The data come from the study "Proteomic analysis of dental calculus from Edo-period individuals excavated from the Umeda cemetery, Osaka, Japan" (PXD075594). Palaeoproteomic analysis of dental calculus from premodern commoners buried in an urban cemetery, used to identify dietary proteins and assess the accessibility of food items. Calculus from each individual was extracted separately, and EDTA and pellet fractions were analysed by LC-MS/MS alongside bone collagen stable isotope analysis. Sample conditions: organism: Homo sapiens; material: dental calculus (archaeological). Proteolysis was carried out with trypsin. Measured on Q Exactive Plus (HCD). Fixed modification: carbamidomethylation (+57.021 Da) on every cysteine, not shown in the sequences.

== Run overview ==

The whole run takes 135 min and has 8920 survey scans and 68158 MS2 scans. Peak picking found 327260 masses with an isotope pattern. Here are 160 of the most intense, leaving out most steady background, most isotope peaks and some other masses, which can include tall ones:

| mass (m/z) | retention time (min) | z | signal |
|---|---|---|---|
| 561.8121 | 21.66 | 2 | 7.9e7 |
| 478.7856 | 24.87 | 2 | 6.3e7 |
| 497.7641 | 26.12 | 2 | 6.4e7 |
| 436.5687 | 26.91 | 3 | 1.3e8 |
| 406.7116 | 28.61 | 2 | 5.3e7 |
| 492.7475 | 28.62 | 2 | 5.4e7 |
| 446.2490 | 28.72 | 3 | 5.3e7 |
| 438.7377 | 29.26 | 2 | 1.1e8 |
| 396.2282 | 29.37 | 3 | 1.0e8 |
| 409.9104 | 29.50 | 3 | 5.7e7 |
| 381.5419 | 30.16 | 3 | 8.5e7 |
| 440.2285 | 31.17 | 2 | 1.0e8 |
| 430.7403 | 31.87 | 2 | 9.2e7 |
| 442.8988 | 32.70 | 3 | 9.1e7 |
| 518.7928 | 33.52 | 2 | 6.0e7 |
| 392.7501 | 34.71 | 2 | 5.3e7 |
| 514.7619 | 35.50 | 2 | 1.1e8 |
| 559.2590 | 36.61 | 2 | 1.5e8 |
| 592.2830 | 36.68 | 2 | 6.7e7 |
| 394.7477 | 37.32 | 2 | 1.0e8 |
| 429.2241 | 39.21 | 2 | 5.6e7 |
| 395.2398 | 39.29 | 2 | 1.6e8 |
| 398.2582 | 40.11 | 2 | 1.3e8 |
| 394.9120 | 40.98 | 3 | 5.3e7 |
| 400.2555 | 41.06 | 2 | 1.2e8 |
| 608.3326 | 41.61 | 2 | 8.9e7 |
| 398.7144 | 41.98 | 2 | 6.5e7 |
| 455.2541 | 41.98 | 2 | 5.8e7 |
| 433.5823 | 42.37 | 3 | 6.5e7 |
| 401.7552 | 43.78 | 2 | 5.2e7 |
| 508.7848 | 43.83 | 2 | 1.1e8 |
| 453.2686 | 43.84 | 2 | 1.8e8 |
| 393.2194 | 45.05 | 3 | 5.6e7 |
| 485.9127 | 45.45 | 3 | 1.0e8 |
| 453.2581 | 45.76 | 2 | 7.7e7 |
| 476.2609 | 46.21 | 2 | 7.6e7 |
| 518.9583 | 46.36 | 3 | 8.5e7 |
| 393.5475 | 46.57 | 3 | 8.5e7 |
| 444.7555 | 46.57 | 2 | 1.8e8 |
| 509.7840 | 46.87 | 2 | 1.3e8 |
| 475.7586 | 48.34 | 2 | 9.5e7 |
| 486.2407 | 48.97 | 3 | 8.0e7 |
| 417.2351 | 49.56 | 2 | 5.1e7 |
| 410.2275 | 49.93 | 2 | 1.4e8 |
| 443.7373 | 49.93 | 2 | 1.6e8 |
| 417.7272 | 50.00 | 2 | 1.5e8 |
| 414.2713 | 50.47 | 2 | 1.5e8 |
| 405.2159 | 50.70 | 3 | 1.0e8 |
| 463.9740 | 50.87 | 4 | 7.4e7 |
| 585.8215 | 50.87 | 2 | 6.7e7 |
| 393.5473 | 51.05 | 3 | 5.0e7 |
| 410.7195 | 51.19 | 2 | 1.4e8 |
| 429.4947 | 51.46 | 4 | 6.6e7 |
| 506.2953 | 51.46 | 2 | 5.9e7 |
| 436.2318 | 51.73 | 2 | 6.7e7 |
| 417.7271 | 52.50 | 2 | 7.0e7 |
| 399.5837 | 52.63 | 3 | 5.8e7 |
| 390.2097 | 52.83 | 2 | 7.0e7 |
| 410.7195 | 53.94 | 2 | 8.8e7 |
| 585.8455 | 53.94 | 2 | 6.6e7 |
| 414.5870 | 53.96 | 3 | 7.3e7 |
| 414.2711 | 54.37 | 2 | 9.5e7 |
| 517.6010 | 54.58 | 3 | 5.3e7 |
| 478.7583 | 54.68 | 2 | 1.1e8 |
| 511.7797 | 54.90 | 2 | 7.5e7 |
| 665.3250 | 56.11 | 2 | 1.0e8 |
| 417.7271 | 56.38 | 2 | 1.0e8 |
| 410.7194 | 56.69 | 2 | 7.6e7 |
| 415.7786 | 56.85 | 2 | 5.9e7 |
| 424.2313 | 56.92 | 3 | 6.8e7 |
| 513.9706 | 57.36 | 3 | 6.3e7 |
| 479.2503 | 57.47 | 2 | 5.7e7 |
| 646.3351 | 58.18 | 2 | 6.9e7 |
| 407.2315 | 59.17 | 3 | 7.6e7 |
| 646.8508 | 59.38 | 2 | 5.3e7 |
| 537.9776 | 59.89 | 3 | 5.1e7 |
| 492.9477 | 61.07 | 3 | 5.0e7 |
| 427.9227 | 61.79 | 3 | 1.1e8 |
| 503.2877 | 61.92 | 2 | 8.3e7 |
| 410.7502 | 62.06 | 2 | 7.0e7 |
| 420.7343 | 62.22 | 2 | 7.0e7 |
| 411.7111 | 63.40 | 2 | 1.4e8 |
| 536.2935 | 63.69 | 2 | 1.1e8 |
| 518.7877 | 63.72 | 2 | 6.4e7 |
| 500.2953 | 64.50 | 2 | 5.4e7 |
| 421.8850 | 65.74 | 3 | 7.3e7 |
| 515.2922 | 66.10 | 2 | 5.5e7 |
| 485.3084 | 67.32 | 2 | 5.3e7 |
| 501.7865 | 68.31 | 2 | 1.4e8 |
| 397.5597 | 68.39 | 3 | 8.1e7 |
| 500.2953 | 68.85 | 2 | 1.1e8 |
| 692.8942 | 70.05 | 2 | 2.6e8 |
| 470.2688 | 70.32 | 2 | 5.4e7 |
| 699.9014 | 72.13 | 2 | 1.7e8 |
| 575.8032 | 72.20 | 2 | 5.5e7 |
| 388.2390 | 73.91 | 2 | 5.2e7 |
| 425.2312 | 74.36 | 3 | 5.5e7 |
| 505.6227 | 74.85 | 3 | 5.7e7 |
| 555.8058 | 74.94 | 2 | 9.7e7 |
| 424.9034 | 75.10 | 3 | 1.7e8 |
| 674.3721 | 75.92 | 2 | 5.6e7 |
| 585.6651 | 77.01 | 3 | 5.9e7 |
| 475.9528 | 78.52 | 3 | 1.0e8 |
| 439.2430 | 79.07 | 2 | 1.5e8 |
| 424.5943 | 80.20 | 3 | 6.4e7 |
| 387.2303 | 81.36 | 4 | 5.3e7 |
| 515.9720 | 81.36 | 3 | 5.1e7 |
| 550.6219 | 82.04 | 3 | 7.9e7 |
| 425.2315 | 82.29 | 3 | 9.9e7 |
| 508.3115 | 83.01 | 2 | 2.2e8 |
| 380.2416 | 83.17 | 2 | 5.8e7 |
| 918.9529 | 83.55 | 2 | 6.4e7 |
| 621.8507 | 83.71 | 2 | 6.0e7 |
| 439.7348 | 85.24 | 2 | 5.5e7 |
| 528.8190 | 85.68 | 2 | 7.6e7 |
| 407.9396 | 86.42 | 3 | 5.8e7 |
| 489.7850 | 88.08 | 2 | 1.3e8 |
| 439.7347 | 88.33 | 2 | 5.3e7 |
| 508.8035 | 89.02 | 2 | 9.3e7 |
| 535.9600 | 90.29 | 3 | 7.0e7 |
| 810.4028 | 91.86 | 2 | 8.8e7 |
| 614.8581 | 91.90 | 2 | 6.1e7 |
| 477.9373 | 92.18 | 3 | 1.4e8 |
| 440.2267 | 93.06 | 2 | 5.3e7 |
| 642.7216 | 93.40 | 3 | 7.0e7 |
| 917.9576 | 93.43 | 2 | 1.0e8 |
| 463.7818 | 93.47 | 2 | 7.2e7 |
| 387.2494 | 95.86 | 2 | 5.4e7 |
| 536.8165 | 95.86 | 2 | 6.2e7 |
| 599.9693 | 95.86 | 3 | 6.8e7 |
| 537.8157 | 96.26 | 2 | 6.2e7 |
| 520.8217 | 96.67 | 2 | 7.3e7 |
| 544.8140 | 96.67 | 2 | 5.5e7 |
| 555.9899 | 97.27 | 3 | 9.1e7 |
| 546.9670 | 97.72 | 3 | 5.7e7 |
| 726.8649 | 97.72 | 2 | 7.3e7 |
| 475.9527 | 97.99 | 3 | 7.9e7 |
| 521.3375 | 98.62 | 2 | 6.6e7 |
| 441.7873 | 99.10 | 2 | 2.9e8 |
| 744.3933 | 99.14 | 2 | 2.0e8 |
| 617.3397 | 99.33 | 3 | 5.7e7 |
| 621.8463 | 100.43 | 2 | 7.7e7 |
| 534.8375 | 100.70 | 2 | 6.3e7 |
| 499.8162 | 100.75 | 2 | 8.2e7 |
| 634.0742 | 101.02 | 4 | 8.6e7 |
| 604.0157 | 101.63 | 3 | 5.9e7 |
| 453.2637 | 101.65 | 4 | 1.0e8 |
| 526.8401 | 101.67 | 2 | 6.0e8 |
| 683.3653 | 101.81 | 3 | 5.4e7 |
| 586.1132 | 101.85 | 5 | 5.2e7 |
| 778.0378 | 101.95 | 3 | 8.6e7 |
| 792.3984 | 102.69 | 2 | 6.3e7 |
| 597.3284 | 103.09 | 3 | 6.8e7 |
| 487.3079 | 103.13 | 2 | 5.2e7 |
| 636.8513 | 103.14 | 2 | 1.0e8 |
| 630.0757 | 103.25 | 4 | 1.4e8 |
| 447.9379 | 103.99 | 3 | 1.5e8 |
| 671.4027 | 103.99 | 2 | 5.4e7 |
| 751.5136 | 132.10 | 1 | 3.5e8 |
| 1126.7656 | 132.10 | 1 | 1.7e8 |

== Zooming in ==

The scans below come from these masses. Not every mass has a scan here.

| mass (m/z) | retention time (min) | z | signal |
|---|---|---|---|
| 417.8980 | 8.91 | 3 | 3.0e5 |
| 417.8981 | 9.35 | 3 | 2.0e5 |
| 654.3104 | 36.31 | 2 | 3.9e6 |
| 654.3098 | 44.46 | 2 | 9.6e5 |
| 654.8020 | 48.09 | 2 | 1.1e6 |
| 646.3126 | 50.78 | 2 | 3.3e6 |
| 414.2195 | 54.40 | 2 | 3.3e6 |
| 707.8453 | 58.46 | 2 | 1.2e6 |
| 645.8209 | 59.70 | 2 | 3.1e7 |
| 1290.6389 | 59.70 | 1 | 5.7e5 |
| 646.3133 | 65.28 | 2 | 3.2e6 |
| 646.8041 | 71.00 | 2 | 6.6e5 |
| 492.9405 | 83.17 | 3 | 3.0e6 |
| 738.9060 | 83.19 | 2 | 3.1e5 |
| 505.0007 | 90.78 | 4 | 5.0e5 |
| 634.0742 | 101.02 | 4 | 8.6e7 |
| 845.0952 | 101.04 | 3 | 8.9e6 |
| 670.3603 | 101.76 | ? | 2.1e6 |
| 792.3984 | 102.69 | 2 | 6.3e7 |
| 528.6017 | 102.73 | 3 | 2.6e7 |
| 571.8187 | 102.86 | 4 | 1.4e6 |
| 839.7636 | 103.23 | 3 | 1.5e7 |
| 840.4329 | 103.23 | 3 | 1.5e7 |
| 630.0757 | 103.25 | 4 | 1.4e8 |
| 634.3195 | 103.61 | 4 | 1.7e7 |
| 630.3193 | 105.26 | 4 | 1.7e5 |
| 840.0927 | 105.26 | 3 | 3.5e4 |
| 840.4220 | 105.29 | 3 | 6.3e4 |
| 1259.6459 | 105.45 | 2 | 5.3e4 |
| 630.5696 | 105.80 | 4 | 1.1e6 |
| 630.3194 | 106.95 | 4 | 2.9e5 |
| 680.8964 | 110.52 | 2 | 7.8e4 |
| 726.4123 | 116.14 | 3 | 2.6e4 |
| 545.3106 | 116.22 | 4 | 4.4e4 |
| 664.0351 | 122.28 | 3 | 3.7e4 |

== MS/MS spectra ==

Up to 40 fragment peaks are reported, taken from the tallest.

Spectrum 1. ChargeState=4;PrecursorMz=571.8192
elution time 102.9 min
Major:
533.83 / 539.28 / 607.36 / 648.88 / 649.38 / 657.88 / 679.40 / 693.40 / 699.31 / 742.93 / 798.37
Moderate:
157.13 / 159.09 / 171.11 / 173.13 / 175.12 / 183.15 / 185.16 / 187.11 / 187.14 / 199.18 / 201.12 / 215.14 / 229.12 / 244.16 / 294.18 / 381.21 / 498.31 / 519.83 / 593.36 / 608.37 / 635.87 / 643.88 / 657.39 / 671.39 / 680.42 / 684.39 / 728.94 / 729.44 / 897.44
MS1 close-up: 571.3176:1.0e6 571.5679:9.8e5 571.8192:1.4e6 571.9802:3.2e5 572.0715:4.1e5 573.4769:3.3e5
Peptide matches:
  AAIRRGVLASAFTAVVCGTSFK as its M+2 isotope: 90%
Ion assignments: internal AV (171.11); y2 (294.18); y3 (381.21); b10 2+ (498.31); b11 2+ (533.83); y5 (539.28); b12 2+ (607.36); b13-H2O 2+ (648.88); b13-H2O 2+ iso1 (649.38); b13 2+ (657.88); b14-H2O 2+ (684.39); b14 2+ (693.40); y6 (699.31); b15 2+ (742.93); y7 (798.37); y8 (897.44)

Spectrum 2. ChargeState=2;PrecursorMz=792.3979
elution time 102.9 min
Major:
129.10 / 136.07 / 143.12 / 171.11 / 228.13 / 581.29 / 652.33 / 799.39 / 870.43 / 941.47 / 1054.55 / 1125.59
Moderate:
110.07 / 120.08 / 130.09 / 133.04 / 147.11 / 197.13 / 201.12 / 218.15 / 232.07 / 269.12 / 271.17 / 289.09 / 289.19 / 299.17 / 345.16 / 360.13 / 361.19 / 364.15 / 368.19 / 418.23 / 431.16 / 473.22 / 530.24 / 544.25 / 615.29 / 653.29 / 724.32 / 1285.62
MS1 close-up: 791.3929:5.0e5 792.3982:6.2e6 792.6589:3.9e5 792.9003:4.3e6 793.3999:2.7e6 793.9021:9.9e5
Peptide matches:
  VAGACALAAFAYEAAK: 99%
Ion assignments: immonium F (120.08); y1-H2O (129.10); y1-NH3 (130.09); immonium C(cam) (133.04); immonium Y (136.07); a2 (143.12); y1 (147.11); b2 (171.11); y2-NH3 (201.12); y2 (218.15); b3 (228.13); internal AC (232.07); y3-H2O (271.17); internal GAC (289.09); y3 (289.19); b4 (299.17); internal CAL (345.16); internal AGAC (360.13); internal AAFA (361.19); internal AYE (364.15); y4 (418.23); b6 (530.24); y5 (581.29); y6 (652.33); y7 (799.39); y8 (870.43); y9 (941.47); y10 (1054.55); y11 (1125.59); y12 (1285.62)

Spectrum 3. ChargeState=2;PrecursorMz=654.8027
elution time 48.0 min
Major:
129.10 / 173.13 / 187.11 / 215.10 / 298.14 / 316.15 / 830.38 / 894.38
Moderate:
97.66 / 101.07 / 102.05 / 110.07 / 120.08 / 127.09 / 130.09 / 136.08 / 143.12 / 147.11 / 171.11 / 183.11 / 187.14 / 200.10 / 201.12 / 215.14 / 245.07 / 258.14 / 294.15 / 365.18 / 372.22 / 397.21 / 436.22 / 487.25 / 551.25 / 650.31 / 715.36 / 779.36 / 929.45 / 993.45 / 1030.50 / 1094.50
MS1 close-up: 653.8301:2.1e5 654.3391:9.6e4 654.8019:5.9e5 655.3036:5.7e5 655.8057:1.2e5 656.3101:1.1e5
Peptide matches:
  N[+0.9840]VTVDEVN[+0.9840]AAM[+15.9949]K: 98%
Ion assignments: immonium E (102.05); y1-H2O (129.10); y1-NH3 (130.09); y1 (147.11); internal VT-CO (173.13); internal VT-H2O (183.11); a2 (187.11); internal VT (201.12); b2 (215.10); internal DE (245.07); y2 (294.15); b3-H2O (298.14); b3 (316.15); y3 (365.18); y4-CH4SO (372.22); b4-H2O (397.21); y4 (436.22); y5-CH4SO (487.25); y5 (551.25); y6 (650.31); y7-CH4SO (715.36); y7 (779.36); y8-CH4SO (830.38); y8 (894.38); y9-CH4SO (929.45); y9 (993.45); y10-CH4SO (1030.50); y10 (1094.50)

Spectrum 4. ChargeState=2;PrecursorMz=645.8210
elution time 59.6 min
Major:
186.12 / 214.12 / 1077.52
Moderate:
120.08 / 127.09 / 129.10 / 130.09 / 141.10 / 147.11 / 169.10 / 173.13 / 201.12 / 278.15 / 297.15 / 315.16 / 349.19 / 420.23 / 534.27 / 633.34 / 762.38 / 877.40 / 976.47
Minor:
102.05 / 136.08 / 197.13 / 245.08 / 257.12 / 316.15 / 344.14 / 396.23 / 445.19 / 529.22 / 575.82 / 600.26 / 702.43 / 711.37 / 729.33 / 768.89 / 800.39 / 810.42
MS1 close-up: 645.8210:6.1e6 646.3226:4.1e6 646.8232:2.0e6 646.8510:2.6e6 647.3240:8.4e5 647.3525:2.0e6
Peptide matches:
  NVTVDEVNAAMK: 99%
Ion assignments: immonium E (102.05); y1-H2O (129.10); y1-NH3 (130.09); y1 (147.11); internal VT-CO (173.13); a2 (186.12); internal VT (201.12); b2 (214.12); internal DE (245.08); internal NAA (257.12); y2 (278.15); b3-H2O (297.15); b3 (315.16); internal TVD (316.15); internal VDE (344.14); y3 (349.19); b4-H2O (396.23); y4 (420.23); internal TVDE (445.19); y5 (534.27); y6 (633.34); y7 (762.38); y8 (877.40); y9 (976.47); y10 (1077.52)

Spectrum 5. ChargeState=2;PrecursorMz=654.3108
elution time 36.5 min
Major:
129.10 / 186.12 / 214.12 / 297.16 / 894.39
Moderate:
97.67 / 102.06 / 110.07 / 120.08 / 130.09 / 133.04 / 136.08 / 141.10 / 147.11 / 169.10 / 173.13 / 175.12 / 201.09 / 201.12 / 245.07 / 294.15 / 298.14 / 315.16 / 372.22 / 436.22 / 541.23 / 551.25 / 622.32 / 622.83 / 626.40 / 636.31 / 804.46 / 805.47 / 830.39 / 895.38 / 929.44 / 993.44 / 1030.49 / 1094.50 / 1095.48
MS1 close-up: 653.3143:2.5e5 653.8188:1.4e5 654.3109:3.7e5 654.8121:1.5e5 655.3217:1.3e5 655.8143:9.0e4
Compared with scan 3, the neutral mass is about 0.98 Da lighter. Shared peaks include that scan's y1, y2, y4, y5, y8, y9 and y10. Moved by the same mass: scan 3's b2 to 214.12, b3 to 315.16.
Peptide matches:
  NVTVDEVN[+0.9840]AAM[+15.9949]K: 99%
Ion assignments: immonium E (102.06); y1-H2O (129.10); y1-NH3 (130.09); y1 (147.11); internal VT-CO (173.13); a2 (186.12); internal VT (201.12); b2 (214.12); internal DE (245.07); y2 (294.15); b3-H2O (297.16); b3-NH3 (298.14); b3 (315.16); y4-CH4SO (372.22); y4 (436.22); y5 (551.25); y8-CH4SO (830.39); y8 (894.39); y9 (993.44); y10 (1094.50)

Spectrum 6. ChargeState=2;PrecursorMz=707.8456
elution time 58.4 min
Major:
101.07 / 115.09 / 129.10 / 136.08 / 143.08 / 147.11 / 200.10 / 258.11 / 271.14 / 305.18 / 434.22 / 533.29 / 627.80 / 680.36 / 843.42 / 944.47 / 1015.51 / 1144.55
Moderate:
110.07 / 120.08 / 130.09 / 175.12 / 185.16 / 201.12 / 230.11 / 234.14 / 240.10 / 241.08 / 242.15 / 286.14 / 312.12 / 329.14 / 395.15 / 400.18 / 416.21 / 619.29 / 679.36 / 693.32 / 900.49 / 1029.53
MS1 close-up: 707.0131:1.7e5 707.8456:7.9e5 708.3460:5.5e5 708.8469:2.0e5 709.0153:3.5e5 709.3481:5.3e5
Peptide matches:
  AAQEATYFVEASK: 99%
Ion assignments: immonium Q (101.07); a2 (115.09); immonium F (120.08); y1-H2O (129.10); y1-NH3 (130.09); immonium Y (136.08); b2 (143.08); y1 (147.11); internal AQ (200.10); internal QE-CO (230.11); y2 (234.14); internal QE-H2O (240.10); internal QE (258.11); b3 (271.14); y3 (305.18); internal AQE (329.14); b4 (400.18); y4-H2O (416.21); y4 (434.22); y5 (533.29); y11-H2O 2+ (627.80); y6 (680.36); y7 (843.42); y8 (944.47); y9 (1015.51); y10 (1144.55)

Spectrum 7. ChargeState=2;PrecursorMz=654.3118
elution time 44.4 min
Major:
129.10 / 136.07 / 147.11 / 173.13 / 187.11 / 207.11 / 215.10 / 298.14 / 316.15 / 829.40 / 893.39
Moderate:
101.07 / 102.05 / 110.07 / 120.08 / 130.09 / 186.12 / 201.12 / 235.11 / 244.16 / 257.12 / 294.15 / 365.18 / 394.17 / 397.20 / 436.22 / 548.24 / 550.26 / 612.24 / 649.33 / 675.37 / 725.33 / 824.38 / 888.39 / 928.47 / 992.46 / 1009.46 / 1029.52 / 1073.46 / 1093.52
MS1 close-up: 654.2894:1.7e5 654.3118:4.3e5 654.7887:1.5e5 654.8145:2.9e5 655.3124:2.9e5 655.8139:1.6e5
Same precursor as scan 5, but 8 min later. A modification may sit on another residue here, which would move the fragments between the two sites. Recurring here: that scan's y1, y2 and y4.
Peptide matches:
  N[+0.9840]VTVDEVNAAM[+15.9949]K: 98%
Ion assignments: immonium E (102.05); y1-H2O (129.10); y1-NH3 (130.09); y1 (147.11); internal VT-CO (173.13); a2 (187.11); internal VT (201.12); b2 (215.10); internal NAA (257.12); y2 (294.15); b3-H2O (298.14); b3 (316.15); y3 (365.18); b4-H2O (397.20); y4 (436.22); y5 (550.26); y6 (649.33); y8-CH4SO (829.40); y8 (893.39); y9 (992.46); y10 (1093.52)

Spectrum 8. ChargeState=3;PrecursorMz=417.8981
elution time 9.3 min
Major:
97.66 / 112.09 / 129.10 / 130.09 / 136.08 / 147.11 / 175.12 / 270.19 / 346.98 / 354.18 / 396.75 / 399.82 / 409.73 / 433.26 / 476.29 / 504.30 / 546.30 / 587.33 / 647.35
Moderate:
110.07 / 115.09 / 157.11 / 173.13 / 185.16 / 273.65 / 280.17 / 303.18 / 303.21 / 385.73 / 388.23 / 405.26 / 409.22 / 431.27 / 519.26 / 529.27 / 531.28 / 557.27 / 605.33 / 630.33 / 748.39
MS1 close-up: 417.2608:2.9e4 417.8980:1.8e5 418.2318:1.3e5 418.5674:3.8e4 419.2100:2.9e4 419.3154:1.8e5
Peptide matches:
  RIYATTDRQK: 99%
Ion assignments: immonium R-NH3 (112.09); y1-H2O (129.10); y1-NH3 (130.09); immonium Y (136.08); y1 (147.11); b2 (270.19); y4 2+ (273.65); b5 2+ (303.18); a3 (405.26); y3 (431.27); b3 (433.26); b4 (504.30); y4-NH3 (529.27); y4 (546.30); b5-H2O (587.33); b5 (605.33); y5-NH3 (630.33); y5 (647.35); y6 (748.39)

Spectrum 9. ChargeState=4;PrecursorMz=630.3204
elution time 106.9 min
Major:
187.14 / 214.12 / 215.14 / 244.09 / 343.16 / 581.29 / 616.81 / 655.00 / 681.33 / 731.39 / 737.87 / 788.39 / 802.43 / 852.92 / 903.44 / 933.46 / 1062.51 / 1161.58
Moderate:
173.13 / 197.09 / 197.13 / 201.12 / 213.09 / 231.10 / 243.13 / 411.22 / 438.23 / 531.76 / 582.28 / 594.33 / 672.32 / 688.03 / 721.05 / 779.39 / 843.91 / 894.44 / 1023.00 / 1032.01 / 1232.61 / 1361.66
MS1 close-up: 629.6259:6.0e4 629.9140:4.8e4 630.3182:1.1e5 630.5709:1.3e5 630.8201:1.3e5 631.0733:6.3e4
Peptide matches:
  VNQ[+0.9840]IGSLTETLEAVEMAHRAGYK: 98%
Ion assignments: internal SL-CO (173.13); internal LT-CO (187.14); b2-NH3 (197.09); internal LT-H2O (197.13); internal SL (201.12); internal TE-H2O (213.09); b2 (214.12); internal LT (215.14); internal TE (231.10); internal Q[+0.9840]I (243.13); internal NQ[+0.9840] (244.09); b3 (343.16); y4 (438.23); y9 2+ (531.76); y10 2+ (581.29); b6-H2O (582.28); y5 (594.33); y11 2+ (616.81); y12-H2O 2+ (672.32); y12 2+ (681.33); y6 (731.39); y13 2+ (737.87); y14-H2O 2+ (779.39); y14 2+ (788.39); y7 (802.43); y15-H2O 2+ (843.91); y15 2+ (852.92); y16-H2O 2+ (894.44); y16 2+ (903.44); y8 (933.46); y19-H2O 2+ (1023.00); y19 2+ (1032.01); y9 (1062.51); y10 (1161.58); y11 (1232.61); y12 (1361.66)

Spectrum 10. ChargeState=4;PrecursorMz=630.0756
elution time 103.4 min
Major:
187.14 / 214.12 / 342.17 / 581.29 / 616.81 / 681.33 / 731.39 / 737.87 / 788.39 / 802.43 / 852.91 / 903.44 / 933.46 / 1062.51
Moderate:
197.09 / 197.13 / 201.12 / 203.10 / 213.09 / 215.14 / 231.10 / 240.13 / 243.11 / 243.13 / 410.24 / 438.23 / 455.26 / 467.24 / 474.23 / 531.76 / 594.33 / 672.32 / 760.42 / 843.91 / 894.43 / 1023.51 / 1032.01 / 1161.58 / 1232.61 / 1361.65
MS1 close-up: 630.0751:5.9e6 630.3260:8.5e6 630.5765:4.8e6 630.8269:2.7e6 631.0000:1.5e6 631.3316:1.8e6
Compared with scan 9, the neutral mass is about 0.98 Da lighter. Shared peaks include scan 9's y11 2+, y12, y12 2+, y13 2+, y14 2+, y15 2+, y16 2+ and y19 2+. Shifted by that mass: scan 9's b3 to 342.17.
Peptide matches:
  VNQIGSLTETLEAVEMAHRAGYK: 99%
Ion assignments: internal LT-CO (187.14); b2-NH3 (197.09); internal LT-H2O (197.13); internal SL (201.12); internal TE-CO (203.10); internal TE-H2O (213.09); b2 (214.12); internal LT (215.14); internal TE (231.10); internal NQ (243.11); internal LE (243.13); b3 (342.17); y4 (438.23); b4 (455.26); y8 2+ (467.24); y9 2+ (531.76); y10 2+ (581.29); y5 (594.33); y11 2+ (616.81); y12-H2O 2+ (672.32); y12 2+ (681.33); y6 (731.39); y13 2+ (737.87); y14 2+ (788.39); y7 (802.43); y15-H2O 2+ (843.91); y15 2+ (852.91); y16-H2O 2+ (894.43); y16 2+ (903.44); y8 (933.46); y19 2+ (1032.01); y9 (1062.51); y10 (1161.58); y11 (1232.61); y12 (1361.65)

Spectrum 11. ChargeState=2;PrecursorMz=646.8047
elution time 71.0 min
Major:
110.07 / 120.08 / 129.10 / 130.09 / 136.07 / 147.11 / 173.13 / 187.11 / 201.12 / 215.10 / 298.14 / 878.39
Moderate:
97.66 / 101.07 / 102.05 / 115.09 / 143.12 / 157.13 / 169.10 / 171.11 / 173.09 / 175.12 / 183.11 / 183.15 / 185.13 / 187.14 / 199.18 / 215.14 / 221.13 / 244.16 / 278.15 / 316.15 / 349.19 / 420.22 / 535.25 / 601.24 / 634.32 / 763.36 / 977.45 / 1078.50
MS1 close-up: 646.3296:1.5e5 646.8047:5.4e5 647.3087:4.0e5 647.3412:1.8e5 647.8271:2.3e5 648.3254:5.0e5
Against scan 4, this peptide measures about 1.97 Da heavier. Shared peaks include scan 4's y1, y2, y3 and y4.
Peptide matches:
  N[+0.9840]VTVDEVN[+0.9840]AAMK: 98%
Ion assignments: immonium E (102.05); y1-H2O (129.10); y1-NH3 (130.09); y1 (147.11); internal VT-CO (173.13); internal VT-H2O (183.11); a2 (187.11); internal VT (201.12); b2 (215.10); y2 (278.15); b3-H2O (298.14); b3 (316.15); y3 (349.19); y4 (420.22); y5 (535.25); y6 (634.32); y7 (763.36); y8 (878.39); y9 (977.45); y10 (1078.50)

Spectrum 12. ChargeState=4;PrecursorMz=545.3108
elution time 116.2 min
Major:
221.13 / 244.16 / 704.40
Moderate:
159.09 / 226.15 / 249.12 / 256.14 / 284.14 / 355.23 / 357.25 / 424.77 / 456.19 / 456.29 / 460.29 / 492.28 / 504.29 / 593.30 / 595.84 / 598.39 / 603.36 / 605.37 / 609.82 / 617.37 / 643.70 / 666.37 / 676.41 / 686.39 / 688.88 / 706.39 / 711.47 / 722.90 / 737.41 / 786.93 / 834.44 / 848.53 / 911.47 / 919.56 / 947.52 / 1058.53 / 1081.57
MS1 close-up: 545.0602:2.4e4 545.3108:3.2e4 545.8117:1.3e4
Peptide matches:
  TFVRLSPWGDVAHILQLPK as its M+1 isotope: 99%
Ion assignments: immonium W (159.09); a2 (221.13); y2-H2O (226.15); y2 (244.16); b2 (249.12); internal PW-CO (256.14); internal PW (284.14); internal ILQ (355.23); y3 (357.25); y7 2+ (424.77); internal PWGD (456.19); internal VRLS (456.29); y8 2+ (460.29); b4 (504.29); y11 2+ (595.84); y5 (598.39); b5 (617.37); y17 3+ (643.70); a6 (676.41); b6-H2O (686.39); y12 2+ (688.88); b6 (704.40); y6 (711.47); y13 2+ (737.41); y7 (848.53); y8 (919.56)

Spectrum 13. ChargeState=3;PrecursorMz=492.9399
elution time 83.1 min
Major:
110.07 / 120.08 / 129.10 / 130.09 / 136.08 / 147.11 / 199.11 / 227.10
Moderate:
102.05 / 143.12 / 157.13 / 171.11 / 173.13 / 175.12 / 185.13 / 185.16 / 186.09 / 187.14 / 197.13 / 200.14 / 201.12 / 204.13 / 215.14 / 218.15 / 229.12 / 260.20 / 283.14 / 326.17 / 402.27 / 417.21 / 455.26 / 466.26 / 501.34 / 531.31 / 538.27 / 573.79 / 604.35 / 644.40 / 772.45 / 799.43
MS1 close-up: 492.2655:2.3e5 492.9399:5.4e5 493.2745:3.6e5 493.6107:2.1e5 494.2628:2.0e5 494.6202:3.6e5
Peptide matches:
  PEVLEHQLEALAK: 99%
Ion assignments: immonium E (102.05); immonium H (110.07); y1-H2O (129.10); y1-NH3 (130.09); y1 (147.11); internal AL-CO (157.13); internal AL (185.13); a2 (199.11); y2-H2O (200.14); y2-NH3 (201.12); y2 (218.15); b2 (227.10); internal EV (229.12); b3 (326.17); y4 (402.27); b7 2+ (417.21); y8 2+ (455.26); y5 (531.31); b9 2+ (538.27); b10 2+ (573.79); y6 (644.40); y7 (772.45)

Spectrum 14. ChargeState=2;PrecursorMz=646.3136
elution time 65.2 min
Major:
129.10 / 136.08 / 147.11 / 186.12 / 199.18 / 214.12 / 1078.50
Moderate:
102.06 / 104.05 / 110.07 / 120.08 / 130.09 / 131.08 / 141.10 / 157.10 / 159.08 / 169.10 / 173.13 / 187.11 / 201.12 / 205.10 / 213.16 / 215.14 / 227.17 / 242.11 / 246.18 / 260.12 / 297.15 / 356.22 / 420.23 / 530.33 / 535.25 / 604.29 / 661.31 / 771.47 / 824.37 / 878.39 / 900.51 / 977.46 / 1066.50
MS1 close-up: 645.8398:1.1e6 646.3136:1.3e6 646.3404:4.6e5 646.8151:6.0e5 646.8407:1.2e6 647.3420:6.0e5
Relative to scan 11, this peptide measures about 0.98 Da lighter. Recurring here: that scan's y1, y4, y5, y8, y9 and y10. Moved by the same mass: that scan's b2 to 214.12.
Peptide matches:
  NVTVDEVN[+0.9840]AAMK: 99%
Ion assignments: immonium E (102.06); immonium M (104.05); y1-H2O (129.10); y1-NH3 (130.09); y1 (147.11); internal VT-CO (173.13); a2 (186.12); internal VT (201.12); b2 (214.12); b3-H2O (297.15); y4 (420.23); y5 (535.25); y8 (878.39); y9 (977.46); y10 (1078.50)

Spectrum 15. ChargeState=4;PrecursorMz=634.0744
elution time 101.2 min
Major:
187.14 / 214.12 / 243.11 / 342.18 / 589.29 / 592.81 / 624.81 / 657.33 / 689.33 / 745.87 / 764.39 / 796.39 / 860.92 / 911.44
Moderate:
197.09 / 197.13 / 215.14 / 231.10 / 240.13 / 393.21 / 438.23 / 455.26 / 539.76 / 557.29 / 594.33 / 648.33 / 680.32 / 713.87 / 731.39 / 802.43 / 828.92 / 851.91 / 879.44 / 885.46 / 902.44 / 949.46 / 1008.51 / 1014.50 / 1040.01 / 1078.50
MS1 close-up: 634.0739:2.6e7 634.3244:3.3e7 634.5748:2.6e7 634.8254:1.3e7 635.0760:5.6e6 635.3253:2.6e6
Compared with scan 10, the neutral mass is about 16.00 Da heavier. Recurring here: that scan's b2, b3, b4, y4, y5, y6 and y7. Shifted by that mass, divided by the ion's charge: scan 10's y8 to 949.46, y9 to 1078.50, y9 2+ to 539.76, y10 2+ to 589.29, y11 2+ to 624.81.
Peptide matches:
  VNQIGSLTETLEAVEM[+15.9949]AHRAGYK: 99%
Ion assignments: internal LT-CO (187.14); b2-NH3 (197.09); internal LT-H2O (197.13); b2 (214.12); internal LT (215.14); internal TE (231.10); internal NQ (243.11); b3 (342.18); y4 (438.23); b4 (455.26); y9 2+ (539.76); y10-CH4SO 2+ (557.29); y10 2+ (589.29); y11-CH4SO 2+ (592.81); y5 (594.33); y11 2+ (624.81); y12-CH4SO 2+ (657.33); y12-H2O 2+ (680.32); y12 2+ (689.33); y13-CH4SO 2+ (713.87); y6 (731.39); y13 2+ (745.87); y14-CH4SO 2+ (764.39); y14 2+ (796.39); y7 (802.43); y15-CH4SO 2+ (828.92); y15-H2O 2+ (851.91); y15 2+ (860.92); y16-CH4SO 2+ (879.44); y8-CH4SO (885.46); y16-H2O 2+ (902.44); y16 2+ (911.44); y8 (949.46); y9-CH4SO (1014.50); y19 2+ (1040.01); y9 (1078.50)

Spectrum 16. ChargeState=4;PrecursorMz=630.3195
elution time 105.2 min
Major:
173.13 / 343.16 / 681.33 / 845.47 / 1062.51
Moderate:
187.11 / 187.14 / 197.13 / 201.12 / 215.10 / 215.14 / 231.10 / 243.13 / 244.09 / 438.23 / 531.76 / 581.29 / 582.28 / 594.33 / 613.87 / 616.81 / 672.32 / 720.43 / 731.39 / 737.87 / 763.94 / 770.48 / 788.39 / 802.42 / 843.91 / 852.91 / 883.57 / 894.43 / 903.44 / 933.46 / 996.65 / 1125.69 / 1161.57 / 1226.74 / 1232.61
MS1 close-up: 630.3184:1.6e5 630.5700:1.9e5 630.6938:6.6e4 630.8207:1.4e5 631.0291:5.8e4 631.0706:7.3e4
The same precursor as scan 9, but 2 min earlier. A modification may sit on another residue here, which would move the fragments between the two sites. The peaks in common include scan 9's y10 2+, y11, y11 2+, y12 2+, y13 2+, y14 2+, y15 2+ and y16 2+.
Peptide matches:
  VN[+0.9840]QIGSLTETLEAVEMAHRAGYK: 95%
Ion assignments: internal SL-CO (173.13); a2 (187.11); internal LT-CO (187.14); internal LT-H2O (197.13); internal SL (201.12); b2 (215.10); internal LT (215.14); internal TE (231.10); internal LE (243.13); internal N[+0.9840]Q (244.09); b3 (343.16); y4 (438.23); y9 2+ (531.76); y10 2+ (581.29); b6-H2O (582.28); y5 (594.33); y11 2+ (616.81); y12-H2O 2+ (672.32); y12 2+ (681.33); y6 (731.39); y13 2+ (737.87); y14 2+ (788.39); y7 (802.42); y15-H2O 2+ (843.91); y15 2+ (852.91); y16-H2O 2+ (894.43); y16 2+ (903.44); y8 (933.46); y9 (1062.51); y10 (1161.57); y11 (1232.61)

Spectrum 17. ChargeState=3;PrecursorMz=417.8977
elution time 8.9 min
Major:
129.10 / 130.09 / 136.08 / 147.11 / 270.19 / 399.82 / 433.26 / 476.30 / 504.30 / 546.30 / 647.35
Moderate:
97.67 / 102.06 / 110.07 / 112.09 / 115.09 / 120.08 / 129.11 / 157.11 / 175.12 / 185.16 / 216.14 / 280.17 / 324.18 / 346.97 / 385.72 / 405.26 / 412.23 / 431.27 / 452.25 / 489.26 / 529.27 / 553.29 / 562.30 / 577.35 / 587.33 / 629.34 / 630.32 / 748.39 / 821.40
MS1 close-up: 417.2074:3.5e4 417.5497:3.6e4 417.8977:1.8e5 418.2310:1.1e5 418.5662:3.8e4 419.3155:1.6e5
Same precursor as scan 8 and at about the same time. The peaks in common include that scan's b2, b3, b4, y1, y3, y4, y5 and y6.
Peptide matches:
  RIYATTDRQK: 99%
Ion assignments: immonium R-NH3 (112.09); y1-H2O (129.10); a1 (129.11); y1-NH3 (130.09); immonium Y (136.08); y1 (147.11); y3 2+ (216.14); b2 (270.19); y5 2+ (324.18); a3 (405.26); y3 (431.27); b3 (433.26); a4 (476.30); b8 2+ (489.26); b4 (504.30); y4-NH3 (529.27); y4 (546.30); b9 2+ (553.29); b5-H2O (587.33); y5-H2O (629.34); y5-NH3 (630.32); y5 (647.35); y6 (748.39); b7 (821.40)

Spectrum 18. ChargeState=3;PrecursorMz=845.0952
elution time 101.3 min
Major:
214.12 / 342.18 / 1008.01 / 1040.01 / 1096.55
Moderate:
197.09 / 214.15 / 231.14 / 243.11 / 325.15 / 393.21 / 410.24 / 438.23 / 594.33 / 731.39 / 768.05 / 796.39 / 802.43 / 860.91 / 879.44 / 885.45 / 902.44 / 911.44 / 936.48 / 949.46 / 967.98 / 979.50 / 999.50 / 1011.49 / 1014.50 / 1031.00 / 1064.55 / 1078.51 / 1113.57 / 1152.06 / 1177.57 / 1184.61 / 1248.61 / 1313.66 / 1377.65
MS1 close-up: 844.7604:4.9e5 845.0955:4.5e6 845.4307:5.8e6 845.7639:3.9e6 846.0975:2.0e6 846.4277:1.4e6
The same neutral mass as scan 15, in a different charge state and at about the same time. Shared peaks include scan 15's y6, y7, y8, y9, y14 2+, y15 2+, y16 2+ and y19 2+.
Peptide matches:
  VNQIGSLTETLEAVEM[+15.9949]AHRAGYK: 99%
Ion assignments: b2-NH3 (197.09); b2 (214.12); internal NQ (243.11); b3-NH3 (325.15); b3 (342.18); y4 (438.23); y5 (594.33); y6 (731.39); y14 2+ (796.39); y7 (802.43); y15 2+ (860.91); y16-CH4SO 2+ (879.44); y16-H2O 2+ (902.44); y16 2+ (911.44); y8 (949.46); y17 2+ (967.98); y18-CH4SO 2+ (979.50); y19-CH4SO 2+ (1008.01); y18 2+ (1011.49); y9-CH4SO (1014.50); y19-H2O 2+ (1031.00); y19 2+ (1040.01); y20-CH4SO 2+ (1064.55); y9 (1078.51); y20 2+ (1096.55); y10-CH4SO (1113.57); y21-NH3 2+ (1152.06); y10 (1177.57); y11-CH4SO (1184.61); y11 (1248.61); y12-CH4SO (1313.66); y12 (1377.65)

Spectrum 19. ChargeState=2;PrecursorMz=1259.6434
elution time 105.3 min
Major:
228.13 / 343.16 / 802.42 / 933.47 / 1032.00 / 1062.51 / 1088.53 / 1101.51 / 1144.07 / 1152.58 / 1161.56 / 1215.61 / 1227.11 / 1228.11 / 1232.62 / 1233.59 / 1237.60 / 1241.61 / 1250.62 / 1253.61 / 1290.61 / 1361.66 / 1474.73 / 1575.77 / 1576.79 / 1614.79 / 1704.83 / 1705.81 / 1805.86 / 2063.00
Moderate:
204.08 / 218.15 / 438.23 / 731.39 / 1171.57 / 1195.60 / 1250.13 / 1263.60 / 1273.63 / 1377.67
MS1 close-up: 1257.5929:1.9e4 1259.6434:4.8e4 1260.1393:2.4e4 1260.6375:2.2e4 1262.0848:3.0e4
Peptide matches:
  VN[+0.9840]QIGSLTETLEAVEMAHRAGYK: 45%
  VNQIGSLTETLEAVEMAHRAGYK as its M+1 isotope: 45%
A deamidated peptide is hard to tell from a heavier isotope of the unmodified one.
Ion assignments, assuming the first: b3 (343.16); y4 (438.23); y6 (731.39); y7 (802.42); y8 (933.47); y19 2+ (1032.00); y9 (1062.51); y20 2+ (1088.53); y21-NH3 2+ (1144.07); y21 2+ (1152.58); y10 (1161.56); y11 (1232.62); parent-H2O 2+ (1250.62); y12 (1361.66); y13 (1474.73); y14 (1575.77); y15 (1704.83); y16 (1805.86); y19 (2063.00)

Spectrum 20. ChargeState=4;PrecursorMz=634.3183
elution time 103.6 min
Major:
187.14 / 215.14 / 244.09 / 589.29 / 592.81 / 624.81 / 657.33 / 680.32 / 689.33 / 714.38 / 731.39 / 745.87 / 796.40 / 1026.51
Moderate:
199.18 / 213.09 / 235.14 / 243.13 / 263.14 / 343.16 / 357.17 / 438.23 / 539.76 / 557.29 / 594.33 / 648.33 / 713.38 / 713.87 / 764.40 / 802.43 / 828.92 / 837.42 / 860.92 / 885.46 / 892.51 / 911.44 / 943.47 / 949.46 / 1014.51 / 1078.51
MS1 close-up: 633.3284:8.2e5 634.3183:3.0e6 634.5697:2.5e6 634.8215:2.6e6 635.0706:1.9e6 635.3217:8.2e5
Relative to scan 15, the neutral mass is about 0.98 Da heavier. The peaks in common include that scan's y9 2+, y10 2+, y11 2+, y12 2+, y13 2+, y14 2+, y15 2+ and y16 2+. Moved by the same mass: that scan's b3 to 343.16.
Peptide matches:
  VN[+0.9840]QIGSLTETLEAVEM[+15.9949]AHRAGYK: 80%
  VNQ[+0.9840]IGSLTETLEAVEM[+15.9949]AHRAGYK: 15%
The fragments leave the site open.
Ion assignments, assuming the first: internal LT-CO (187.14); internal LT (215.14); internal LE (243.13); internal N[+0.9840]Q (244.09); b3 (343.16); internal N[+0.9840]QI (357.17); y4 (438.23); y9 2+ (539.76); y10-CH4SO 2+ (557.29); y10 2+ (589.29); y11-CH4SO 2+ (592.81); y5 (594.33); y11 2+ (624.81); y12-CH4SO 2+ (657.33); y12-H2O 2+ (680.32); y12 2+ (689.33); b7 (713.38); y13-CH4SO 2+ (713.87); y13-CH4SO 2+ iso1 (714.38); y6 (731.39); y13 2+ (745.87); y14-CH4SO 2+ (764.40); y14 2+ (796.40); y7 (802.43); y15-CH4SO 2+ (828.92); y15 2+ (860.92); y8-CH4SO (885.46); y16 2+ (911.44); b9 (943.47); y8 (949.46); y9-CH4SO (1014.51); b10-H2O (1026.51); y9 (1078.51)

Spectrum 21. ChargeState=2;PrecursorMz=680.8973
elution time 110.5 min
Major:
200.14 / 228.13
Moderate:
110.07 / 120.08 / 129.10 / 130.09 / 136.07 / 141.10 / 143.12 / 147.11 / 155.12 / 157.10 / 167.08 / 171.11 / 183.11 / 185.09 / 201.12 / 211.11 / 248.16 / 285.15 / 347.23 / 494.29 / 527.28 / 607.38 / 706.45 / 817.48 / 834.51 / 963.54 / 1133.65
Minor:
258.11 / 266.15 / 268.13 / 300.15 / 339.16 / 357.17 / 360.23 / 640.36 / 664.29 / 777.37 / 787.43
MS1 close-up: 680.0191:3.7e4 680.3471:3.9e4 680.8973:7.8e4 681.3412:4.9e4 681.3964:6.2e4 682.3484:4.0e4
Peptide matches:
  NLGLEQVLFVTK: 99%
Ion assignments: immonium F (120.08); y1-H2O (129.10); y1-NH3 (130.09); internal LG-CO (143.12); y1 (147.11); internal LG (171.11); internal VT-H2O (183.11); a2 (200.14); internal VT (201.12); b2-NH3 (211.11); b2 (228.13); y2 (248.16); internal EQ (258.11); b3-NH3 (268.13); b3 (285.15); internal GLE (300.15); internal EQV-H2O (339.16); y3 (347.23); internal EQV (357.17); internal VLF (360.23); y4 (494.29); b5 (527.28); y5 (607.38); y6 (706.45); y7-NH3 (817.48); y7 (834.51); y8 (963.54); y10 (1133.65)

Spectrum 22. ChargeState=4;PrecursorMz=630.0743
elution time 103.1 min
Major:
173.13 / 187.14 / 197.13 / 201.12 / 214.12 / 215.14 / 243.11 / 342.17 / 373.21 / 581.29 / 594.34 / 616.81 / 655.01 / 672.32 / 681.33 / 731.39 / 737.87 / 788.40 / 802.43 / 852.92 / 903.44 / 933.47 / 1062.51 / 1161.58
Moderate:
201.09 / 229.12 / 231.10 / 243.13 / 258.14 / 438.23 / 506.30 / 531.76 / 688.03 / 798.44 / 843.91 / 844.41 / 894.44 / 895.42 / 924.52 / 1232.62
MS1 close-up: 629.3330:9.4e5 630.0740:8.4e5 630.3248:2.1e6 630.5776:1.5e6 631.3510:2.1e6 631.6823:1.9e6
The same precursor as scan 10 and at about the same time. Shared peaks include scan 10's y10 2+, y11, y11 2+, y12 2+, y13 2+, y14 2+, y15 2+ and y16 2+.
Peptide matches:
  VNQIGSLTETLEAVEMAHRAGYK: 99%
Ion assignments: internal SL-CO (173.13); internal LT-CO (187.14); internal LT-H2O (197.13); internal EA (201.09); internal SL (201.12); b2 (214.12); internal LT (215.14); internal VE (229.12); internal TE (231.10); internal NQ (243.11); internal LE (243.13); internal IGS (258.14); b3 (342.17); y4 (438.23); y9 2+ (531.76); y10 2+ (581.29); y5 (594.34); y11 2+ (616.81); y12-H2O 2+ (672.32); y12 2+ (681.33); y6 (731.39); y13 2+ (737.87); y14 2+ (788.40); y7 (802.43); y15-H2O 2+ (843.91); y15-NH3 2+ (844.41); y15 2+ (852.92); y16-H2O 2+ (894.44); y16 2+ (903.44); y8 (933.47); y9 (1062.51); y10 (1161.58); y11 (1232.62)

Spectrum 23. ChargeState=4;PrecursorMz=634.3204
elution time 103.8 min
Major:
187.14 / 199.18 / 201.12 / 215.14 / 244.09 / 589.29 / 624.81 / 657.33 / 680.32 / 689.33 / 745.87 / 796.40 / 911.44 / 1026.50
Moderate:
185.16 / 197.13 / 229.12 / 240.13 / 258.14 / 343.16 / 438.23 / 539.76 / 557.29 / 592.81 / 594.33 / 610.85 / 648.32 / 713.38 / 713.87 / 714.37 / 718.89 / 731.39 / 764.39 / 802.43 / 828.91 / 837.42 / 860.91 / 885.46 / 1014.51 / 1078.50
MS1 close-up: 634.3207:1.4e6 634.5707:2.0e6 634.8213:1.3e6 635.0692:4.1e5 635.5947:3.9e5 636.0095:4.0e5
Relative to scan 15, the neutral mass is about 0.98 Da heavier. The peaks in common include scan 15's y9 2+, y10 2+, y11 2+, y12 2+, y13 2+, y14 2+, y15 2+ and y16 2+. Shifted by that mass: scan 15's b3 to 343.16.
Peptide matches:
  VN[+0.9840]QIGSLTETLEAVEM[+15.9949]AHRAGYK: 80%
  VNQ[+0.9840]IGSLTETLEAVEM[+15.9949]AHRAGYK: 15%
The fragments leave the site open.
Ion assignments, assuming the first: internal LT-CO (187.14); internal LT-H2O (197.13); internal SL (201.12); internal LT (215.14); internal VE (229.12); internal IGS-H2O (240.13); internal N[+0.9840]Q (244.09); internal IGS (258.14); b3 (343.16); y4 (438.23); y9 2+ (539.76); y10-CH4SO 2+ (557.29); y10 2+ (589.29); y11-CH4SO 2+ (592.81); y5 (594.33); y11 2+ (624.81); y12-CH4SO 2+ (657.33); y12-H2O 2+ (680.32); y12 2+ (689.33); b7 (713.38); y13-CH4SO 2+ (713.87); y13-CH4SO 2+ iso1 (714.37); y6 (731.39); y13 2+ (745.87); y14-CH4SO 2+ (764.39); y14 2+ (796.40); y7 (802.43); y15-CH4SO 2+ (828.91); y15 2+ (860.91); y8-CH4SO (885.46); y16 2+ (911.44); y9-CH4SO (1014.51); b10-H2O (1026.50); y9 (1078.50)

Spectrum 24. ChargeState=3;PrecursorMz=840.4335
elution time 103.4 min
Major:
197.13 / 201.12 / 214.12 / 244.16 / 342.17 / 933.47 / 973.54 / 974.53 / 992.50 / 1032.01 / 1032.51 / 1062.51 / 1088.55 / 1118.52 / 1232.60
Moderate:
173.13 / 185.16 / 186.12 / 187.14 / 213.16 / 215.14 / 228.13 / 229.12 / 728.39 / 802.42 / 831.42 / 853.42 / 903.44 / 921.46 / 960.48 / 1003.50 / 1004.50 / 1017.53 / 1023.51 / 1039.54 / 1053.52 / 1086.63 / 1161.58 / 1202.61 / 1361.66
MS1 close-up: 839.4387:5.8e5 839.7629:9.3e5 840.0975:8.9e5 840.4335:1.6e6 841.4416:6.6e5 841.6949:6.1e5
Peptide matches:
  VNQIGSLTETLEAVEMAHRAGYK as its M+2 isotope: 99%
Ion assignments: a2 (186.12); b2 (214.12); b3 (342.17); y7 (802.42); y16 2+ (903.44); y8 (933.47); y18 2+ (1003.50); y19-NH3 2+ (1023.51); y19 2+ (1032.01); y19 2+ iso1 (1032.51); y9 (1062.51); y20 2+ (1088.55); y10 (1161.58); y11 (1232.60); y12 (1361.66)

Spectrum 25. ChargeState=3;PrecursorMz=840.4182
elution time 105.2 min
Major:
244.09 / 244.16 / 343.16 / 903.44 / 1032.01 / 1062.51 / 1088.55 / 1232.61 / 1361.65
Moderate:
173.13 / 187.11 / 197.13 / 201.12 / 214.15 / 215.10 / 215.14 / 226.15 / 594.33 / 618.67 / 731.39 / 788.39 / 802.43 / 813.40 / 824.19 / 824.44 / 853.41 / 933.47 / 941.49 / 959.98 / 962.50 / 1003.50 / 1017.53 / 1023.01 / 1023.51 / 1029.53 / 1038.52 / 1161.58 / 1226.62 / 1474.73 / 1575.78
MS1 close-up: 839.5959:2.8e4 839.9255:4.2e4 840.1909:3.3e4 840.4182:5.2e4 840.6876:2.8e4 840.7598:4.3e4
Peptide matches:
  VN[+0.9840]QIGSLTETLEAVEMAHRAGYK as its M+1 isotope: 85%
Ion assignments: internal SL-CO (173.13); a2 (187.11); internal LT-H2O (197.13); internal SL (201.12); b2 (215.10); internal LT (215.14); internal N[+0.9840]Q (244.09); b3 (343.16); y5 (594.33); y6 (731.39); y14 2+ (788.39); y7 (802.43); y16 2+ (903.44); y8 (933.47); y17 2+ (959.98); y18 2+ (1003.50); y19-H2O 2+ (1023.01); y19-H2O 2+ iso1 (1023.51); y19 2+ (1032.01); y9 (1062.51); y20 2+ (1088.55); y10 (1161.58); y11 (1232.61); y12 (1361.65); y13 (1474.73); y14 (1575.78)

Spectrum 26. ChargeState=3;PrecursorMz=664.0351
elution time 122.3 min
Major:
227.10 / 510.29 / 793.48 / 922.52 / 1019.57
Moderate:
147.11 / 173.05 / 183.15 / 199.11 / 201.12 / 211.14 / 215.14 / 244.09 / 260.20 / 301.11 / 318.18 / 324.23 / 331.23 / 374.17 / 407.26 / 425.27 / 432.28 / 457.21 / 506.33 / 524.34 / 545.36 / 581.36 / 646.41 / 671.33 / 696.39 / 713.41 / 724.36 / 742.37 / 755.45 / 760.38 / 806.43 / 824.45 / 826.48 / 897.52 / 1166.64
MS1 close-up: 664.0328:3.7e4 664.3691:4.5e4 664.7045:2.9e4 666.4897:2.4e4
Peptide matches:
  PILTVGDQFPEFTLTALK: 99%
Ion assignments: y1 (147.11); internal GD (173.05); a2 (183.15); internal PE-CO (199.11); internal TV (201.12); b2 (211.14); internal LT (215.14); internal PE (227.10); internal DQ (244.09); y2 (260.20); internal GDQ (301.11); b3 (324.23); y3 (331.23); internal FPE (374.17); b4-H2O (407.26); b4 (425.27); y4 (432.28); b5-H2O (506.33); y9 2+ (510.29); b5 (524.34); y5 (545.36); b6 (581.36); y6 (646.41); b7 (696.39); y7 (793.48); b8-H2O (806.43); b8 (824.45); y8 (922.52); y9 (1019.57); y10 (1166.64)

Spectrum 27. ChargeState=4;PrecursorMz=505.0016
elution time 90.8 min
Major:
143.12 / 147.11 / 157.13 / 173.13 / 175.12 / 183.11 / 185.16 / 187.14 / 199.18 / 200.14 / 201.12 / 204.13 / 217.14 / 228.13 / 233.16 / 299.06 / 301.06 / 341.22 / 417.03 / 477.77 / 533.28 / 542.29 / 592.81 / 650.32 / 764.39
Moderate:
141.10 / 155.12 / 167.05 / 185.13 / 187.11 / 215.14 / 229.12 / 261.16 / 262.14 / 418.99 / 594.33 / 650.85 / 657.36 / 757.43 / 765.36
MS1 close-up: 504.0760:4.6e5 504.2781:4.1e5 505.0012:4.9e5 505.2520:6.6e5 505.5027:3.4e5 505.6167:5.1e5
Peptide matches:
  NLLFN[+0.9840]DN[+0.9840]TECLARLHGK: 85%
  N[+0.9840]LLFNDN[+0.9840]TECLARLHGK: 5%
The fragments leave the site open.
Ion assignments, assuming the first: y1 (147.11); y2-NH3 (187.11); a2 (200.14); y2 (204.13); b2 (228.13); b3 (341.22); y8 2+ (477.77); y9-H2O 2+ (533.28); y9 2+ (542.29); y10 2+ (592.81); y11 2+ (650.32); y13 2+ (765.36)

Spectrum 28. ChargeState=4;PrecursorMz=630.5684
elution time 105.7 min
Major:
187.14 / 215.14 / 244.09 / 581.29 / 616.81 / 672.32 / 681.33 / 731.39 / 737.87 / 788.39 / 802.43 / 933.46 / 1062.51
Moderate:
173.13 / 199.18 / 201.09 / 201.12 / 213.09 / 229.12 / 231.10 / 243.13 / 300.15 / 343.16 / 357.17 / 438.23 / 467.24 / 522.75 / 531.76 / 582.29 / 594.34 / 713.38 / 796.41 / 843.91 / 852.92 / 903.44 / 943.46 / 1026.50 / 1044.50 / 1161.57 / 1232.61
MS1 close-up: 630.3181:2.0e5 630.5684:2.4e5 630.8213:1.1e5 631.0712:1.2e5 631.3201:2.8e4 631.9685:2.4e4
Peptide matches:
  VN[+0.9840]QIGSLTETLEAVEMAHRAGYK as its M+1 isotope: 85%
  VNQ[+0.9840]IGSLTETLEAVEMAHRAGYK as its M+1 isotope: 5%
Ion assignments, assuming the first: internal SL-CO (173.13); internal LT-CO (187.14); internal EA (201.09); internal SL (201.12); internal TE-H2O (213.09); internal LT (215.14); internal VE (229.12); internal TE (231.10); internal LE (243.13); internal N[+0.9840]Q (244.09); internal EAV (300.15); b3 (343.16); internal N[+0.9840]QI (357.17); y4 (438.23); y8 2+ (467.24); y9-H2O 2+ (522.75); y9 2+ (531.76); y10 2+ (581.29); b6-H2O (582.29); y5 (594.34); y11 2+ (616.81); y12-H2O 2+ (672.32); y12 2+ (681.33); b7 (713.38); y6 (731.39); y13 2+ (737.87); y14 2+ (788.39); b8-H2O (796.41); y7 (802.43); y15-H2O 2+ (843.91); y15 2+ (852.92); y16 2+ (903.44); y8 (933.46); b9 (943.46); b10-H2O (1026.50); b10 (1044.50); y9 (1062.51); y10 (1161.57); y11 (1232.61)

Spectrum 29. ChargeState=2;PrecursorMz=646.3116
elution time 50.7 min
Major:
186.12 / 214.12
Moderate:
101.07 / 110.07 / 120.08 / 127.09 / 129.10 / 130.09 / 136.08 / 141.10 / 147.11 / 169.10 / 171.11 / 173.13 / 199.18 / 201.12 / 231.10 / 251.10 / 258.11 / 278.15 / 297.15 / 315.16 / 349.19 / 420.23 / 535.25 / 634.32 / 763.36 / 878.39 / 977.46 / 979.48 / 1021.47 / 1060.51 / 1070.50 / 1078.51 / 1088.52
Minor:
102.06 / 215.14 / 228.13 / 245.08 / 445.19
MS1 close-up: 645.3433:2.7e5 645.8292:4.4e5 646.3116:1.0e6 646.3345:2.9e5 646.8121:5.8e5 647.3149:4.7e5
Same precursor as scan 14, but 14 min earlier. Shared peaks include that scan's b2, y1, y4, y5, y8, y9 and y10.
Peptide matches:
  NVTVDEVN[+0.9840]AAMK: 99%
Ion assignments: immonium E (102.06); y1-H2O (129.10); y1-NH3 (130.09); y1 (147.11); internal VT-CO (173.13); a2 (186.12); internal VT (201.12); b2 (214.12); internal DE (245.08); internal N[+0.9840]AA (258.11); y2 (278.15); b3-H2O (297.15); b3 (315.16); y3 (349.19); y4 (420.23); internal TVDE (445.19); y5 (535.25); y6 (634.32); y7 (763.36); y8 (878.39); y9 (977.46); y10 (1078.51)

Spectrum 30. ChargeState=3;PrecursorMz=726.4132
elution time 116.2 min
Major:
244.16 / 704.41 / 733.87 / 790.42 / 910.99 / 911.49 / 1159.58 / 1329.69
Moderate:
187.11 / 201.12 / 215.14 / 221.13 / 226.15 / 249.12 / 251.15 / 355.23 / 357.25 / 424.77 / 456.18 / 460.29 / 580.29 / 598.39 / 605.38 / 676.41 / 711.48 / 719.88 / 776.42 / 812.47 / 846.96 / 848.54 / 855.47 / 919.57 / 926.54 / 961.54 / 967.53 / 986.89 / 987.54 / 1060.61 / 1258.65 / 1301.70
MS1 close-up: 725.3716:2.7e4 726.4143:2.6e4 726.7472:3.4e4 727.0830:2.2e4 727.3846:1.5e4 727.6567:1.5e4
Peptide matches:
  TFVRLSPWGDVAHILQLPK: 99%
Ion assignments: internal LS (201.12); a2 (221.13); y2-H2O (226.15); y2 (244.16); b2 (249.12); internal HI (251.15); internal ILQ (355.23); y3 (357.25); y7 2+ (424.77); internal PWGD (456.18); y8 2+ (460.29); b10 2+ (580.29); y5 (598.39); a6 (676.41); b6 (704.41); y6 (711.48); b13 2+ (733.87); b14 2+ (790.42); b15 2+ (846.96); b16 2+ (910.99); b16 2+ iso1 (911.49); y8 (919.57); b17 2+ (967.53); b8 (987.54); b10 (1159.58); b11 (1258.65); a12 (1301.70); b12 (1329.69)

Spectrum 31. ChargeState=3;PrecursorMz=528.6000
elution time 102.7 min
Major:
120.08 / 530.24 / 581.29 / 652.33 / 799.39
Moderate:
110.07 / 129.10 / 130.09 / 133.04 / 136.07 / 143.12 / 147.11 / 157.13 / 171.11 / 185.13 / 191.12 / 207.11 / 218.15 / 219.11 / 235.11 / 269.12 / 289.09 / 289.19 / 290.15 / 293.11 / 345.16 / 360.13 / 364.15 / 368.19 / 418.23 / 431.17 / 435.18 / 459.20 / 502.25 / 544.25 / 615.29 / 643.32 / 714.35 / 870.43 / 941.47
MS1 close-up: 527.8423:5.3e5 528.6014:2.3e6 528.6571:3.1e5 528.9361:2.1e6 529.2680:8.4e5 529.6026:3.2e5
The same neutral mass as scan 2, at another charge and at about the same time. The peaks in common include that scan's y2, y3, y4, y5, y6, y7, y8 and y9.
Peptide matches:
  VAGACALAAFAYEAAK: 99%
Ion assignments: immonium F (120.08); y1-H2O (129.10); y1-NH3 (130.09); immonium C(cam) (133.04); immonium Y (136.07); a2 (143.12); y1 (147.11); internal AL-CO (157.13); b2 (171.11); internal AL (185.13); internal AF-CO (191.12); internal AY-CO (207.11); y2 (218.15); internal AF (219.11); internal AY (235.11); internal GAC (289.09); y3 (289.19); internal AAF (290.15); internal YE (293.11); internal CAL (345.16); internal AGAC (360.13); internal AYE (364.15); y4 (418.23); internal AYEA (435.18); b5 (459.20); b6 (530.24); y5 (581.29); b7 (643.32); y6 (652.33); b8 (714.35); y7 (799.39); y8 (870.43); y9 (941.47)

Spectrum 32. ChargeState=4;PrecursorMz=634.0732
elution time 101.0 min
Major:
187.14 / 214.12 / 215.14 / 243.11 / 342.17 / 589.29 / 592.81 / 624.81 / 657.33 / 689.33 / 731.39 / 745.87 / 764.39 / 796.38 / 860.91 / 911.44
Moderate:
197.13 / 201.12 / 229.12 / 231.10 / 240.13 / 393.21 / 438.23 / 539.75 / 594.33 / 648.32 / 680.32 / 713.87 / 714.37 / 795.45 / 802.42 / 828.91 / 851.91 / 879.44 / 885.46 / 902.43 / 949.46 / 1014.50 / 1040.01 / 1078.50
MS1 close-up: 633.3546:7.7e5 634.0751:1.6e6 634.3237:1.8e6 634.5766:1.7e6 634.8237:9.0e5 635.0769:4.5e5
The same neutral mass as scan 18, at another charge and at about the same time. Shared peaks include scan 18's y6, y7, y8, y9, y14 2+, y15 2+, y16 2+ and y19 2+.
Peptide matches:
  VNQIGSLTETLEAVEM[+15.9949]AHRAGYK: 99%
Ion assignments: internal LT-CO (187.14); internal LT-H2O (197.13); internal SL (201.12); b2 (214.12); internal LT (215.14); internal VE (229.12); internal TE (231.10); internal NQ (243.11); b3 (342.17); y4 (438.23); y9 2+ (539.75); y10 2+ (589.29); y11-CH4SO 2+ (592.81); y5 (594.33); y11 2+ (624.81); y12-CH4SO 2+ (657.33); y12-H2O 2+ (680.32); y12 2+ (689.33); y13-CH4SO 2+ (713.87); y13-CH4SO 2+ iso1 (714.37); y6 (731.39); y13 2+ (745.87); y14-CH4SO 2+ (764.39); y14 2+ (796.38); y7 (802.42); y15-CH4SO 2+ (828.91); y15-H2O 2+ (851.91); y15 2+ (860.91); y16-CH4SO 2+ (879.44); y8-CH4SO (885.46); y16-H2O 2+ (902.43); y16 2+ (911.44); y8 (949.46); y9-CH4SO (1014.50); y19 2+ (1040.01); y9 (1078.50)

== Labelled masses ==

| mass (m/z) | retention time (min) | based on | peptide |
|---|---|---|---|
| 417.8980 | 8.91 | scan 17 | RIYATTDRQK |
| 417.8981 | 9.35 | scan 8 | RIYATTDRQK |
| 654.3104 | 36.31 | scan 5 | NVTVDEVN[+0.9840]AAM[+15.9949]K |
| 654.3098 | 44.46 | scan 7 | N[+0.9840]VTVDEVNAAM[+15.9949]K |
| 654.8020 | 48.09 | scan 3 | N[+0.9840]VTVDEVN[+0.9840]AAM[+15.9949]K |
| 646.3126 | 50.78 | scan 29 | NVTVDEVN[+0.9840]AAMK |
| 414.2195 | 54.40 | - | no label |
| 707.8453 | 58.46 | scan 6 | AAQEATYFVEASK |
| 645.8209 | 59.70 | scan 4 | NVTVDEVNAAMK |
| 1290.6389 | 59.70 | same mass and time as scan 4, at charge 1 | NVTVDEVNAAMK |
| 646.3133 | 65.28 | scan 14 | NVTVDEVN[+0.9840]AAMK |
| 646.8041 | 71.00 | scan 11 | N[+0.9840]VTVDEVN[+0.9840]AAMK |
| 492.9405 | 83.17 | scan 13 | PEVLEHQLEALAK |
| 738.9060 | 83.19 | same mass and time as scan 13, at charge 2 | PEVLEHQLEALAK |
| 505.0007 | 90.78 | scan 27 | NLLFN[+0.9840]DN[+0.9840]TECLARLHGK (site uncertain) |
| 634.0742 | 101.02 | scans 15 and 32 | VNQIGSLTETLEAVEM[+15.9949]AHRAGYK |
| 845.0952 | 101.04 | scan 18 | VNQIGSLTETLEAVEM[+15.9949]AHRAGYK |
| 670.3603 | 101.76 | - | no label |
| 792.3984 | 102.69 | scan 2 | VAGACALAAFAYEAAK |
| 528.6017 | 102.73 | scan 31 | VAGACALAAFAYEAAK |
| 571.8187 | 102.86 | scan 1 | AAIRRGVLASAFTAVVCGTSFK as its M+2 isotope |
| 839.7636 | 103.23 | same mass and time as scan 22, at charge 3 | VNQIGSLTETLEAVEMAHRAGYK |
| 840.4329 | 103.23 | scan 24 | VNQIGSLTETLEAVEMAHRAGYK as its M+2 isotope |
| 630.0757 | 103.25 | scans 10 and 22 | VNQIGSLTETLEAVEMAHRAGYK |
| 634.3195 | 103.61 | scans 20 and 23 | VN[+0.9840]QIGSLTETLEAVEM[+15.9949]AHRAGYK (site uncertain) |
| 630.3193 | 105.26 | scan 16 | VN[+0.9840]QIGSLTETLEAVEMAHRAGYK |
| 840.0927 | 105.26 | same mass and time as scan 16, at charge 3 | VN[+0.9840]QIGSLTETLEAVEMAHRAGYK |
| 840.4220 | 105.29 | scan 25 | VN[+0.9840]QIGSLTETLEAVEMAHRAGYK as its M+1 isotope |
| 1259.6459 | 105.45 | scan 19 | VN[+0.9840]QIGSLTETLEAVEMAHRAGYK (uncertain) |
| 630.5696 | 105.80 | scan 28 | VN[+0.9840]QIGSLTETLEAVEMAHRAGYK as its M+1 isotope |
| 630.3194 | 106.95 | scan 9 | VNQ[+0.9840]IGSLTETLEAVEMAHRAGYK |
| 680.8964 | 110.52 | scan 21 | NLGLEQVLFVTK |
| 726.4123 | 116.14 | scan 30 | TFVRLSPWGDVAHILQLPK |
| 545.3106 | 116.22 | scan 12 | TFVRLSPWGDVAHILQLPK as its M+1 isotope |
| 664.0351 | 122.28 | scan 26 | PILTVGDQFPEFTLTALK |